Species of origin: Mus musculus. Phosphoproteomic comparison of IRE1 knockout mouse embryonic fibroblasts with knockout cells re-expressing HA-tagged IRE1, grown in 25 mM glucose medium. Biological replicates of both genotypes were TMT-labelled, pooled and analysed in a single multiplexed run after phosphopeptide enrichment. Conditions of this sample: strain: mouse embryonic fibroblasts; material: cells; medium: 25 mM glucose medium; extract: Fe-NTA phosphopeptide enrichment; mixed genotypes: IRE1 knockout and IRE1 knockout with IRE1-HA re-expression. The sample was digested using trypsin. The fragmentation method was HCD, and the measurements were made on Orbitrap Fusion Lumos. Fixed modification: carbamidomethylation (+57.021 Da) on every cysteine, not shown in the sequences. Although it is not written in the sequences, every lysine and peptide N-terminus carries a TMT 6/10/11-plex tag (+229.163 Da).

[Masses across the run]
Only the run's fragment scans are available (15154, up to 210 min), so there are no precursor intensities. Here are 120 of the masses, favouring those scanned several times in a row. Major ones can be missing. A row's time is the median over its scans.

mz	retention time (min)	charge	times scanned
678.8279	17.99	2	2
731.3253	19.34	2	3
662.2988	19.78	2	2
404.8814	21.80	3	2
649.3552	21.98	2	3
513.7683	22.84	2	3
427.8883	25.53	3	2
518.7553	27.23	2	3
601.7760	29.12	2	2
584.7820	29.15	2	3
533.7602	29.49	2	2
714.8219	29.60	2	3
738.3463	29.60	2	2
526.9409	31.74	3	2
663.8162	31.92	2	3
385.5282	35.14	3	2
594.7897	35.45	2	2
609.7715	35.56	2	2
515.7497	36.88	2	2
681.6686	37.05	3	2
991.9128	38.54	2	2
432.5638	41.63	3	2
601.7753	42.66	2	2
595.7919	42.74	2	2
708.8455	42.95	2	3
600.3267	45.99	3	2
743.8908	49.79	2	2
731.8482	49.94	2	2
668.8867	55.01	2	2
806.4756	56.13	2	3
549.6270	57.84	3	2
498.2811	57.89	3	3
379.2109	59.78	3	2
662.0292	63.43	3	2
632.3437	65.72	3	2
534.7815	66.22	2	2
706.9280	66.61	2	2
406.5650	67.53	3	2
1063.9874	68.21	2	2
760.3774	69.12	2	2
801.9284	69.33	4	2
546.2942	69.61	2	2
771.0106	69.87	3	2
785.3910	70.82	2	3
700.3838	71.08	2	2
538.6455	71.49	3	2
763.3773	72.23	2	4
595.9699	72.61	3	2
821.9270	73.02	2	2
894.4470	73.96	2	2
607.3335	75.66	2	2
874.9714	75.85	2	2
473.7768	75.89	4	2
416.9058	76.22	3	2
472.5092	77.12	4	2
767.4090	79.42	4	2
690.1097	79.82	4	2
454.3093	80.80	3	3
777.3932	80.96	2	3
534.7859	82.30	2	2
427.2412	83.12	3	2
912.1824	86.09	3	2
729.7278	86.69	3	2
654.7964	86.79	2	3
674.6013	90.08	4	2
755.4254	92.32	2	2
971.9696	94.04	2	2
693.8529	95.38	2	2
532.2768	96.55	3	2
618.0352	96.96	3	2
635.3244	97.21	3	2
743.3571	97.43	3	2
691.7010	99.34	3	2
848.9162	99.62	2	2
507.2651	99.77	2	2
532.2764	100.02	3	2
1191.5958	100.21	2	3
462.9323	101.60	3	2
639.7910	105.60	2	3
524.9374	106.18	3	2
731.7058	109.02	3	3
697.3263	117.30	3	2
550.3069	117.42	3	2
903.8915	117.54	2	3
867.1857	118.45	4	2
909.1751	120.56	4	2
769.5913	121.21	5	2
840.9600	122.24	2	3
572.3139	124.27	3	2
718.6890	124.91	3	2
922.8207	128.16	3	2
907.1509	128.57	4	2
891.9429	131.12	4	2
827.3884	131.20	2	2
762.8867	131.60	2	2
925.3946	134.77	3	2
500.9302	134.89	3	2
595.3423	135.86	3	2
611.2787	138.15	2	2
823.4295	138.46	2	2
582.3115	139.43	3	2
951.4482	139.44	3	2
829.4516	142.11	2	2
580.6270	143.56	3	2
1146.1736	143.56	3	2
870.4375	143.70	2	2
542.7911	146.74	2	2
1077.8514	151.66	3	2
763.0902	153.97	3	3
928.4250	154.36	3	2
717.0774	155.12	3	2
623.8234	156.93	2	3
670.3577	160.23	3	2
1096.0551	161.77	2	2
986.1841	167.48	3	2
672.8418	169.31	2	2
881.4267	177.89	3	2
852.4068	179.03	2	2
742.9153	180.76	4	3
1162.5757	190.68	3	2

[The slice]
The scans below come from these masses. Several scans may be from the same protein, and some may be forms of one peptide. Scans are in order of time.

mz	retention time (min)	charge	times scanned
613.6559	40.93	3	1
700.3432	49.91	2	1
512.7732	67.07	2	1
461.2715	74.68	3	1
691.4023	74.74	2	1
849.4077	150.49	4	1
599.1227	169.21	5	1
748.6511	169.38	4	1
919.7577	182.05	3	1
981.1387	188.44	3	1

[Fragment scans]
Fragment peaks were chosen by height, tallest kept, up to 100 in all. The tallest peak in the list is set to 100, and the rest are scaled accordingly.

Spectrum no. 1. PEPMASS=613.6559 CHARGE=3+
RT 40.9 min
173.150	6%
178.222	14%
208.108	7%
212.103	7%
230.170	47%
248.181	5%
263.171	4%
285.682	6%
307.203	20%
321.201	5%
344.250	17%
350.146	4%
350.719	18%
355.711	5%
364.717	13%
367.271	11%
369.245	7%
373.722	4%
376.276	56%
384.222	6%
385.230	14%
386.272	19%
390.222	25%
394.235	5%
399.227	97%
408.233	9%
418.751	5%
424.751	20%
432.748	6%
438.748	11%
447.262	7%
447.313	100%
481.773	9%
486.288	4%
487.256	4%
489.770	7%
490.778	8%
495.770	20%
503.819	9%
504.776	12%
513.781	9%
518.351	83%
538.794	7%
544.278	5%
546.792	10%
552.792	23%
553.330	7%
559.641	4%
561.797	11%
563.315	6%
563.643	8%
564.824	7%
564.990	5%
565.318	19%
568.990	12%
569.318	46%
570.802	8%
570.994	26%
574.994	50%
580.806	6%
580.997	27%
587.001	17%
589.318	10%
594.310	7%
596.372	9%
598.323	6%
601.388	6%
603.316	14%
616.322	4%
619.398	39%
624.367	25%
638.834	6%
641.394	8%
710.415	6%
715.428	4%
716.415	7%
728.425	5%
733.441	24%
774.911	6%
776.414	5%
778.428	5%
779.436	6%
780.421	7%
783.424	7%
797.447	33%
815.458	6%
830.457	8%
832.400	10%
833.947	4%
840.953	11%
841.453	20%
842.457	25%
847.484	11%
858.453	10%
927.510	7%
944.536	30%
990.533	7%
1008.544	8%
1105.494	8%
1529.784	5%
Leading candidate: RPSASS(+79.97)PNNTAAK
Est. probability: 98%
Annotated peaks: int PN = 212.103; cleaved tag = 230.170; b3^2 = 285.682; b4^2 = 321.201; b5-18^2 = 355.711; b5^2 = 364.717; y1 = 376.276; b1 = 386.272; b6-98^2 = 399.227; y2 = 447.313; b8-98^2 = 504.776; y3 = 518.351; b3-17 = 553.330; b9-98^2 = 561.797; parent-98^3 = 580.997; y4-18 = 601.388; y4 = 619.398; b4-17 = 624.367; b4 = 641.394; b5-18 = 710.415; y5-18 = 715.428; y5-17 = 716.415; b5 = 728.425; y5 = 733.441; b6-98 = 797.447; y6-17 = 830.457; y6 = 847.484; y7-17 = 927.510; y7 = 944.536; b8-98 = 1008.544

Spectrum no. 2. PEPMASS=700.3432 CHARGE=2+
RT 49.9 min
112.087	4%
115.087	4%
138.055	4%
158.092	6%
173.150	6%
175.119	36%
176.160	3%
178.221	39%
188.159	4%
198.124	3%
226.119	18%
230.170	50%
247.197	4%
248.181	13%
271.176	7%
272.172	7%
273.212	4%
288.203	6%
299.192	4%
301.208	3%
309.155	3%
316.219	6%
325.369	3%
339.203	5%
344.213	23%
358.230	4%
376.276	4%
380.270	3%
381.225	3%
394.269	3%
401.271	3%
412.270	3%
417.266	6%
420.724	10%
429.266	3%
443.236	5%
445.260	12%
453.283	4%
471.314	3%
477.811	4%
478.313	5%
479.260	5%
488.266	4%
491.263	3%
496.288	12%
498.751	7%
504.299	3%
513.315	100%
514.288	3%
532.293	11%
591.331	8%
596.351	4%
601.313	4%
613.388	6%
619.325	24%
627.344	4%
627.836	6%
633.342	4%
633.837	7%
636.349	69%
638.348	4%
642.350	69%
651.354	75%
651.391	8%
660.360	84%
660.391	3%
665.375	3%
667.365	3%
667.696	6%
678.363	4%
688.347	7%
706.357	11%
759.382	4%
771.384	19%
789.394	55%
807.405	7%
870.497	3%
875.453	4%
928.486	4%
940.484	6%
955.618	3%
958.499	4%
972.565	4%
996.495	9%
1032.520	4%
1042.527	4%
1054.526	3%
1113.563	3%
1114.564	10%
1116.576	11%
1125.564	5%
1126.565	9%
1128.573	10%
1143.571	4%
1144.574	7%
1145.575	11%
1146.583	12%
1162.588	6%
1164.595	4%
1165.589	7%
Leading candidate: NTSSST(+79.97)PQLR
Est. probability: 98%
Annotated peaks: immonium R-17 = 112.087; y1-17 = 158.092; y1 = 175.119; cleaved tag = 230.170; y2-17 = 271.176; y2 = 288.203; a1 = 316.219; int PQL = 339.203; b1 = 344.213; a2 = 417.266; b2 = 445.260; y4-17 = 496.288; a3 = 504.299; y4 = 513.315; b3-18 = 514.288; b3 = 532.293; a4 = 591.331; y5-98 = 596.351; b4-18 = 601.313; b4 = 619.325; parent-98^2 = 651.354; a5 = 678.363; b5-18 = 688.347; b5 = 706.357; b6-98 = 789.394; y9-98 = 958.499

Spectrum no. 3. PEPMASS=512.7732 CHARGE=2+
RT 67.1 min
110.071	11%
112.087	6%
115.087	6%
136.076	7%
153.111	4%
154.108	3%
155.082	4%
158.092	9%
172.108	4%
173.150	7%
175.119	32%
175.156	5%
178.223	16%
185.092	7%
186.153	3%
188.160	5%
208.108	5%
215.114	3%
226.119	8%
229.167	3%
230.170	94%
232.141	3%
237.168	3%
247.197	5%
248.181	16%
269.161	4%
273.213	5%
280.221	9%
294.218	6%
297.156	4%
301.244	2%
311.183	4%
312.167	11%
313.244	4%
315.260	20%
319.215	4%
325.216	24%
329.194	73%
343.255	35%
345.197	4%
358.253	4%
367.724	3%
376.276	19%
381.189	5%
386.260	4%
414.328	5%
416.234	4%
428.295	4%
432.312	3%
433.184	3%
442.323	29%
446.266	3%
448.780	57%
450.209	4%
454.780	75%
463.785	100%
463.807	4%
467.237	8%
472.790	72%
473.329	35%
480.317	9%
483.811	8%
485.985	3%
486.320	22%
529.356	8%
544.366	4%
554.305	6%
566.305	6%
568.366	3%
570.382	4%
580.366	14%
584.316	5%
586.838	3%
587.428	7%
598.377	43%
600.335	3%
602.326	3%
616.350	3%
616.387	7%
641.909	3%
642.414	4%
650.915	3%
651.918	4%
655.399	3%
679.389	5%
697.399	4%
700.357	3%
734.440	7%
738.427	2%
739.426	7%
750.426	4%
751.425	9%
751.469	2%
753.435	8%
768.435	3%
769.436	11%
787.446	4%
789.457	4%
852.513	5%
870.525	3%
Leading candidate: IVSS(+79.97)PGR
Est. probability: 99%
Annotated peaks: immonium R-17 = 112.087; y1-17 = 158.092; y1 = 175.119; y2-17 = 215.114; cleaved tag = 230.170; y2 = 232.141; y3-18 = 311.183; y3-17 = 312.167; a1 = 315.260; y3 = 329.194; b1 = 343.255; a2 = 414.328; b2 = 442.323; parent-98^2 = 463.785; b3 = 529.356; y6-98 = 584.316; b4-98 = 598.377

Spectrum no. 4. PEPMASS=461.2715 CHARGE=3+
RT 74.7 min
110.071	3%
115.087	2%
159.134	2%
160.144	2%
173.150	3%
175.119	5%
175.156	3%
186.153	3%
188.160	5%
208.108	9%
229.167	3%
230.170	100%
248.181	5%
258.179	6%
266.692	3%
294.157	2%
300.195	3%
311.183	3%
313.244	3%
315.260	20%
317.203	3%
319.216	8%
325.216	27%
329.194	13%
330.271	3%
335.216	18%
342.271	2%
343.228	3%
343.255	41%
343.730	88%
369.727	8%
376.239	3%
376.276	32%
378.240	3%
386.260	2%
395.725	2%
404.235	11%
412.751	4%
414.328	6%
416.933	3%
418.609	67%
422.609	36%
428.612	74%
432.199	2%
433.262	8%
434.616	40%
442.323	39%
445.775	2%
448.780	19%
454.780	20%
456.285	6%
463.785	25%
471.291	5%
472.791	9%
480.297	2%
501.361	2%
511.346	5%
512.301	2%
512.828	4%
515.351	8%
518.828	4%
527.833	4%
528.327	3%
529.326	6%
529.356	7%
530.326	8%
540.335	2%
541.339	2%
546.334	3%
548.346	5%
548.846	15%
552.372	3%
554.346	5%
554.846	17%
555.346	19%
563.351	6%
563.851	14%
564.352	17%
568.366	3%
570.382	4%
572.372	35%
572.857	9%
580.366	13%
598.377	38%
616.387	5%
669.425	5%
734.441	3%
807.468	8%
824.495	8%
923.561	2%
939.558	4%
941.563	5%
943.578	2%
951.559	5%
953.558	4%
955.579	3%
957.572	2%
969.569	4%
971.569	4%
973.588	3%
Against scan 3, this peptide measures about 357.26 Da heavier. Recurring here: that scan's b1, b2 and b3.
Leading candidate: IVSS(+79.97)PGRK
Est. probability: 98%
Annotated peaks: cleaved tag = 230.170; y2-17^2 = 258.179; y2^2 = 266.692; int PGR = 311.183; a1 = 315.260; y4-17^2 = 335.216; b1 = 343.255; y4^2 = 343.730; y1 = 376.276; y5-98^2 = 378.240; a2 = 414.328; parent-98^3 = 428.612; b2 = 442.323; b7-98^2 = 454.780; y7-98^2 = 471.291; a3 = 501.361; b3-18 = 511.346; y2-17 = 515.351; b3 = 529.356; y3-17 = 572.372; b4-98 = 598.377; y4-17 = 669.425

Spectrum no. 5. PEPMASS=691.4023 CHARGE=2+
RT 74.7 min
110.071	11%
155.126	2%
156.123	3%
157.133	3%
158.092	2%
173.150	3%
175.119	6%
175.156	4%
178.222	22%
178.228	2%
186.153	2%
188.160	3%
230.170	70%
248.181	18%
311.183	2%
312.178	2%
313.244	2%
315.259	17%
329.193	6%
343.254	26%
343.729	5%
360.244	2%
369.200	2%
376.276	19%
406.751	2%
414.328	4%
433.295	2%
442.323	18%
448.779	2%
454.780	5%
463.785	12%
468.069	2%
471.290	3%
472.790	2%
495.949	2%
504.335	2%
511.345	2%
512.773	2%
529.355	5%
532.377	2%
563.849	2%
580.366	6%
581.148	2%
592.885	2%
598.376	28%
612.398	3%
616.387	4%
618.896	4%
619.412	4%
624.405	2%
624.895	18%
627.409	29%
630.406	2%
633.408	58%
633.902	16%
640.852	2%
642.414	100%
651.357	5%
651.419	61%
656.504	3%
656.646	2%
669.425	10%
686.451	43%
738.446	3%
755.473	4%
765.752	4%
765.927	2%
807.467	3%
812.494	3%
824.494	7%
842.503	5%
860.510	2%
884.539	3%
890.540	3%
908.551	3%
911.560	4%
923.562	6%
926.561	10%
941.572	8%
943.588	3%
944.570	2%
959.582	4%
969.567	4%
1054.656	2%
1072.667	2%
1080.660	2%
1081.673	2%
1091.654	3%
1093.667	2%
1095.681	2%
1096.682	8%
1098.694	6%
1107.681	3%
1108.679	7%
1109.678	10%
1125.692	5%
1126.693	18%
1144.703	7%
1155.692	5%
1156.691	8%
The same neutral mass as scan 4, in a different charge state and at about the same time. Shared peaks include scan 4's b1, b2, b3, y1 and y4^2.
Leading candidate: IVSS(+79.97)PGRK
Est. probability: 99%
Annotated peaks: cleaved tag = 230.170; int PGR = 311.183; a1 = 315.259; b1 = 343.254; y4^2 = 343.729; y1 = 376.276; a2 = 414.328; b2 = 442.323; b7-98^2 = 454.780; y7-98^2 = 471.290; b3-18 = 511.345; b3 = 529.355; y2 = 532.377; b4-98 = 598.376; parent-98^2 = 642.414; y4-17 = 669.425; y4 = 686.451; y5-98 = 755.473; y6-98 = 842.503; b7-98 = 908.551; y7-98 = 941.572

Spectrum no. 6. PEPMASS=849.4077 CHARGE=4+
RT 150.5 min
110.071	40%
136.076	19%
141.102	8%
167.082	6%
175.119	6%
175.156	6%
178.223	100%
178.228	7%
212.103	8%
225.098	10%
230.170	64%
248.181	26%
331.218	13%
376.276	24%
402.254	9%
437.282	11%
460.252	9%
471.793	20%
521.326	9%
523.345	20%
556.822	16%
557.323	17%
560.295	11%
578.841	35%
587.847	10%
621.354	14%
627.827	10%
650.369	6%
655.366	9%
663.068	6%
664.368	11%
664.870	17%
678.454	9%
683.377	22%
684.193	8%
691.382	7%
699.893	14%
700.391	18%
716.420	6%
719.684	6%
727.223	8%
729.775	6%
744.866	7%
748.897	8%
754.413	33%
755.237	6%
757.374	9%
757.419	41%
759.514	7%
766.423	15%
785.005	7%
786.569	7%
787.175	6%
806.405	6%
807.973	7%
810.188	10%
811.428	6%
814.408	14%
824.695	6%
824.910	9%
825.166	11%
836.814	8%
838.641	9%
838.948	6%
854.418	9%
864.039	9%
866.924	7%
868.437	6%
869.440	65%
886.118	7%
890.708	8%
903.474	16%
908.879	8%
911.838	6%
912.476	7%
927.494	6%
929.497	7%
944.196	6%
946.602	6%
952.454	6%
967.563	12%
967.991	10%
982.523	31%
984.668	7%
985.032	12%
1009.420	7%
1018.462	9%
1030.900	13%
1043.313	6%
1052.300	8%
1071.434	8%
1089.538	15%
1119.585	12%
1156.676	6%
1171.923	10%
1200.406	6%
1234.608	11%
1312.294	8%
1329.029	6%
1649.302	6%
Leading candidate: TAKNS(+79.97)VDLEDYEEQDHLDACFK
Est. probability: 99%
Annotated peaks: immonium H = 110.071; immonium Y = 136.076; cleaved tag = 230.170; b1 = 331.218; y1 = 376.276; b2 = 402.254; b4^2 = 437.282; b5-98^2 = 471.793; b6-98^2 = 521.326; y2 = 523.345; y7^2 = 560.295; b7-98^2 = 578.841; b7^2 = 627.827; y3 = 683.377; b9^2 = 748.897; y4 = 754.413; b10-98^2 = 757.419; b3 = 759.514; b10^2 = 806.405; parent-98^4 = 824.910; parent-98^4 iso1 = 825.166; b11-98^2 = 838.948; y5 = 869.440; b12-98^2 = 903.474; b12^2 = 952.454; b13-98^2 = 967.991; y6 = 982.523; b15-98^2 = 1089.538; y7 = 1119.585; b7-98 = 1156.676; y8 = 1234.608

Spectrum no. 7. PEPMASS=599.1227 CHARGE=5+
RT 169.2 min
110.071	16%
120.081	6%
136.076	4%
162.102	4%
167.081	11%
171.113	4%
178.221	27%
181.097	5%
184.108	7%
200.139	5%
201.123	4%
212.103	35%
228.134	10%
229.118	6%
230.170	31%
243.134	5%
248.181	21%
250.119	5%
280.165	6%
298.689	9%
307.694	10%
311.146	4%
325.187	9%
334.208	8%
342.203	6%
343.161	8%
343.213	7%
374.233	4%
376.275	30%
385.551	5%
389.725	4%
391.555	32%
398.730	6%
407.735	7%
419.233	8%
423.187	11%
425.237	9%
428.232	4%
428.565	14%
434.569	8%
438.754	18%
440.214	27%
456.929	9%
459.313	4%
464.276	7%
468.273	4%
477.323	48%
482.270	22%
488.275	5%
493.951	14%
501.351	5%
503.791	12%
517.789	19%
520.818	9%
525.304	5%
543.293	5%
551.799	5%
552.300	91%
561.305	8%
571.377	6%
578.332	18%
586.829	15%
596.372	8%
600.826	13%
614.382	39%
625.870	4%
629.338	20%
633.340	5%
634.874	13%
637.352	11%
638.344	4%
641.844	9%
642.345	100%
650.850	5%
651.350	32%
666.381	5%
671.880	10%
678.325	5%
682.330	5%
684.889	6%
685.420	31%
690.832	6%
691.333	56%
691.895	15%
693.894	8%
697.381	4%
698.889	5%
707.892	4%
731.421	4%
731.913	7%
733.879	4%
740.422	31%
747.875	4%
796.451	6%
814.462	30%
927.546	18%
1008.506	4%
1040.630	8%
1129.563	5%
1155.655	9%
Leading candidate: CKESAS(+79.97)PTIPNLDLLEAHTK
Est. probability: 98%
Annotated peaks: immonium H = 110.071; int PN-28 = 184.108; int NL-28 = 200.139; int LD-28 = 201.123; int PN = 212.103; int NL = 228.134; int LD = 229.118; cleaved tag = 230.170; int LE = 243.134; y3-18^2 = 298.689; y3^2 = 307.694; int IPN = 325.187; y4-18^2 = 334.208; int LDL = 342.203; int NLD = 343.161; y4^2 = 343.213; b2^2 = 374.233; y1 = 376.275; y5-18^2 = 398.730; y5^2 = 407.735; b3^2 = 438.754; int PNLD = 440.214; y2-18 = 459.313; y6^2 = 464.276; y2 = 477.323; b4^2 = 482.270; y11^3 = 493.951; b5^2 = 517.789; y7^2 = 520.818; b6-98^2 = 552.300; y8^2 = 578.332; y3-18 = 596.372; b7-98^2 = 600.826; y3 = 614.382; y9-18^2 = 625.870; y9^2 = 634.874; b8-98^2 = 651.350; int PNLDLL = 666.381; y4 = 685.420; b8-18^2 = 691.333; y10^2 = 691.895; b9-98^2 = 707.892; y11-18^2 = 731.421; y11-17^2 = 731.913; y11^2 = 740.422; b9-18^2 = 747.875; y5-18 = 796.451; y5 = 814.462; y6 = 927.546; y7 = 1040.630; y8 = 1155.655

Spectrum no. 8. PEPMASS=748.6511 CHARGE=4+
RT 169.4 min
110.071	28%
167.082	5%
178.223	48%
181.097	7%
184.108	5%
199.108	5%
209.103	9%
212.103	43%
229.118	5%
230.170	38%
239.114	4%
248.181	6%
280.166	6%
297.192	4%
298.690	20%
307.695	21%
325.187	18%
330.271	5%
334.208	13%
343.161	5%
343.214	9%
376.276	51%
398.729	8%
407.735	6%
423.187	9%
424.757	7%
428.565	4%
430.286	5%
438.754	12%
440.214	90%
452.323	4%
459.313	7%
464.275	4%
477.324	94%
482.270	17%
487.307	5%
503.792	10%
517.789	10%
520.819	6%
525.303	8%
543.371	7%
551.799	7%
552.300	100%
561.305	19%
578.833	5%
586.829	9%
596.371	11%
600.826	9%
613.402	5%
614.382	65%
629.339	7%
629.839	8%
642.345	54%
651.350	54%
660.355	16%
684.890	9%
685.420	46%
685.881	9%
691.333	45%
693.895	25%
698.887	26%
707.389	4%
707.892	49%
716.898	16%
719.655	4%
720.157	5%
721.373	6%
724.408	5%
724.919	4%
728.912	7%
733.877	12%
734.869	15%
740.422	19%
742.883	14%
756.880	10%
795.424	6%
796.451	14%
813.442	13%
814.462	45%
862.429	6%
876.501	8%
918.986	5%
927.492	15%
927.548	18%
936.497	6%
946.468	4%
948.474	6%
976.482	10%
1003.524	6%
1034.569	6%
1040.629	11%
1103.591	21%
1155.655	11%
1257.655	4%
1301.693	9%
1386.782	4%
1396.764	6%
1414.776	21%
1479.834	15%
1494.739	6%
The same neutral mass as scan 7, at another charge and at about the same time. Recurring here: that scan's y5, y5^2, y6, y6^2, y7, y7^2, y8 and y11^2.
Leading candidate: CKESAS(+79.97)PTIPNLDLLEAHTK
Est. probability: 98%
Annotated peaks: immonium H = 110.071; int PT-18 = 181.097; int PN-28 = 184.108; int PT = 199.108; int AH = 209.103; int PN = 212.103; int LD = 229.118; cleaved tag = 230.170; int HT = 239.114; y3-18^2 = 298.690; y3^2 = 307.695; int IPN = 325.187; y4-18^2 = 334.208; int NLD = 343.161; y4^2 = 343.214; y1 = 376.276; y5-18^2 = 398.729; y5^2 = 407.735; b3^2 = 438.754; int PNLD = 440.214; y2-18 = 459.313; y6^2 = 464.275; y2 = 477.324; b4^2 = 482.270; int KE = 487.307; b5^2 = 517.789; y7^2 = 520.819; b6-98^2 = 552.300; y3-18 = 596.371; b7-98^2 = 600.826; y3 = 614.382; b8-98^2 = 651.350; y4 = 685.420; b8-18^2 = 691.333; b9-98^2 = 707.892; y11^2 = 740.422; b9^2 = 756.880; y5-18 = 796.451; b11-98^2 = 813.442; y5 = 814.462; b11^2 = 862.429; b3 = 876.501; b13-98^2 = 927.492; y6 = 927.548; b13^2 = 976.482; b5 = 1034.569; y7 = 1040.629; b6-98 = 1103.591; y8 = 1155.655; y19^2 = 1301.693; b9-98 = 1414.776; y11 = 1479.834; b9-18 = 1494.739

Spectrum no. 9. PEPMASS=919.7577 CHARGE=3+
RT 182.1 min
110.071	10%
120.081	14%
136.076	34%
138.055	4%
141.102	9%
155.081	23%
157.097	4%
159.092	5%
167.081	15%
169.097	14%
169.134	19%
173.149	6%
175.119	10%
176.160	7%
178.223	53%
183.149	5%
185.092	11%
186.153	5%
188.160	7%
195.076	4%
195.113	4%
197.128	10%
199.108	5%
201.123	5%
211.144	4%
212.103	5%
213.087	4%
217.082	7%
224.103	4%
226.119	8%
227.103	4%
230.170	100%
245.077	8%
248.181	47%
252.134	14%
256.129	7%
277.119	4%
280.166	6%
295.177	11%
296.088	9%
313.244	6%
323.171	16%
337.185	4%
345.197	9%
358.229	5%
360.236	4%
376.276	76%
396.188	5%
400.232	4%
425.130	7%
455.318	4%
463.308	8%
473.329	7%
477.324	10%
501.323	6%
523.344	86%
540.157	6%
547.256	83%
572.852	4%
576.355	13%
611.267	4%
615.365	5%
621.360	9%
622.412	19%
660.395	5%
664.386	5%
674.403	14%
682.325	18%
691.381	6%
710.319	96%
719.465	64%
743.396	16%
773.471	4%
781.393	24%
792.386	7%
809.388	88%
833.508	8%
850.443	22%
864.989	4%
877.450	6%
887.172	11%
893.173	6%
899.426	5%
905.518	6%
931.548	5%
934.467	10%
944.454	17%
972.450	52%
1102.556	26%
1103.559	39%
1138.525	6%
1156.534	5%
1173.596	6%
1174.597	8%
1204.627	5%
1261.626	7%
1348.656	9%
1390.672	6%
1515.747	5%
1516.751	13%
Leading candidate: DSDYVYPSLES(+79.97)DEDNPVFK
Est. probability: 90%
Alternatives: DSDYVYPS(+79.97)LESDEDNPVFK (confidence 5%)
Annotated peaks for the first candidate: immonium F = 120.081; immonium Y = 136.076; int PS-28 = 157.097; int PS-18 = 167.081; int PV-28 = 169.134; int PS = 185.092; int PV = 197.128; int SL = 201.123; int NP = 212.103; int DE-28 = 217.082; cleaved tag = 230.170; int DE = 245.077; b1 = 345.197; y4^2 = 360.236; y1 = 376.276; y2 = 523.344; b3 = 547.256; y3 = 622.412; a4 = 682.325; b4 = 710.319; y4 = 719.465; a5 = 781.393; b5 = 809.388; y5 = 833.508; a6 = 944.454; b6 = 972.450; b8-18 = 1138.525; b8 = 1156.534; y8-18 = 1174.597; y9-98 = 1261.626; y10-98 = 1390.672

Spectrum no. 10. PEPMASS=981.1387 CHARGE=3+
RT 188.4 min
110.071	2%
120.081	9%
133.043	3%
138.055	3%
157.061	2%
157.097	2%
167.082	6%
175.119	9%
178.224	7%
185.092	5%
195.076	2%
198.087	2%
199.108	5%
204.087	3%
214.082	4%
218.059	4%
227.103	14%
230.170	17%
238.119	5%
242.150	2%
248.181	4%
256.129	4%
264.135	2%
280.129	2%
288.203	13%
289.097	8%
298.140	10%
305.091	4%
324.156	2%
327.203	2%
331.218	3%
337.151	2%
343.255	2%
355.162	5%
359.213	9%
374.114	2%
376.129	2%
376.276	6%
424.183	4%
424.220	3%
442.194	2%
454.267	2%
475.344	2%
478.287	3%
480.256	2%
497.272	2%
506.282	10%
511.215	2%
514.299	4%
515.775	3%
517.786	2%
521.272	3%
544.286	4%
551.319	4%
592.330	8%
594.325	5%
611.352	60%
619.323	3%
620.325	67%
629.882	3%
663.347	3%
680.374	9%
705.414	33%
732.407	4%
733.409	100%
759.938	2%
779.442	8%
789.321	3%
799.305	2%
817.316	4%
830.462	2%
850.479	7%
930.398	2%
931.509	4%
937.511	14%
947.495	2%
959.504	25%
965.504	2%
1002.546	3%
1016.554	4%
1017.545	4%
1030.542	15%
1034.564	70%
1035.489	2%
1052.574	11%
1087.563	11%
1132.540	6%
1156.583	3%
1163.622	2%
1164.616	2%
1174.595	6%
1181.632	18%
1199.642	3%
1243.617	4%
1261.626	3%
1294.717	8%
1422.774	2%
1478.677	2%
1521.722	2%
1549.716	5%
Leading candidate: EFNIPEAGSSCGALFPSAVS(+79.97)PPELR
Est. probability: 99%
Annotated peaks: immonium F = 120.081; immonium C(cam) = 133.043; int PS-28 = 157.097; int PS-18 = 167.082; y1 = 175.119; int PS = 185.092; int PE-28 = 199.108; int CG = 218.059; int PE = 227.103; cleaved tag = 230.170; int PSA-18 = 238.119; int GAL = 242.150; int PSA = 256.129; int PEA-18 = 280.129; y2 = 288.203; int CGA = 289.097; int PEA = 298.140; int SCG = 305.091; int PPE = 324.156; a1 = 331.218; int PEAG = 355.162; b1 = 359.213; int SCGA = 376.129; int PEAGS = 442.194; a2 = 478.287; y4-17 = 497.272; b2 = 506.282; y4 = 514.299; y10-98^2 = 517.786; a3 = 592.330; y5-17 = 594.325; y5 = 611.352; b3 = 620.325; y6-98 = 680.374; a4 = 705.414; b4 = 733.409; y7-98 = 779.442; b5 = 830.462; y8-98 = 850.479; a6 = 931.509; y9-98 = 937.511; b6 = 959.504; a7 = 1002.546; b7 = 1030.542; y10-98 = 1034.564; y9 = 1035.489; b8 = 1087.563; y10 = 1132.540; b9-18 = 1156.583; b9 = 1174.595; y11-98 = 1181.632; b10-18 = 1243.617; b10 = 1261.626; y12-98 = 1294.717; y14-98 = 1422.774; b12 = 1478.677; a13 = 1521.722; b13 = 1549.716

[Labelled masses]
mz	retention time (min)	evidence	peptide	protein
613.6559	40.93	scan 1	RPSASS(+79.97)PNNTAAK	Phf2
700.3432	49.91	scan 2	NTSSST(+79.97)PQLR	Trpm7
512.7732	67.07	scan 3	IVSS(+79.97)PGR	Xaf1
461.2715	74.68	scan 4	IVSS(+79.97)PGRK	Xaf1
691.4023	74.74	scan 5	IVSS(+79.97)PGRK	Xaf1
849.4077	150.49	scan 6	TAKNS(+79.97)VDLEDYEEQDHLDACFK	Phf2
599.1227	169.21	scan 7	CKESAS(+79.97)PTIPNLDLLEAHTK	Phf2
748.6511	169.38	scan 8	CKESAS(+79.97)PTIPNLDLLEAHTK	Phf2
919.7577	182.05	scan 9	DSDYVYPSLES(+79.97)DEDNPVFK (site uncertain)	Phf2
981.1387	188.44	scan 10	EFNIPEAGSSCGALFPSAVS(+79.97)PPELR	Trpm7

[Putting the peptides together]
- Scans 1, 6, 7, 8 and 9: 4 peptides of Lysine-specific demethylase PHF2 (Phf2, Q9WTU0). These scans cover residues 531-550, 844-884 and 1055-1067 of its 1096 residues.
- Scans 2 and 10: 2 peptides of Transient receptor potential cation channel subfamily M member 7 (Trpm7, Q923J1). These scans cover residues 550-559 and 1341-1365 of its 1863 residues.
- Scans 3, 4 and 5: 2 peptides of XIAP-associated factor 1 (Xaf1, Q5NBU8). These scans cover residues 125-132 of its 273 residues.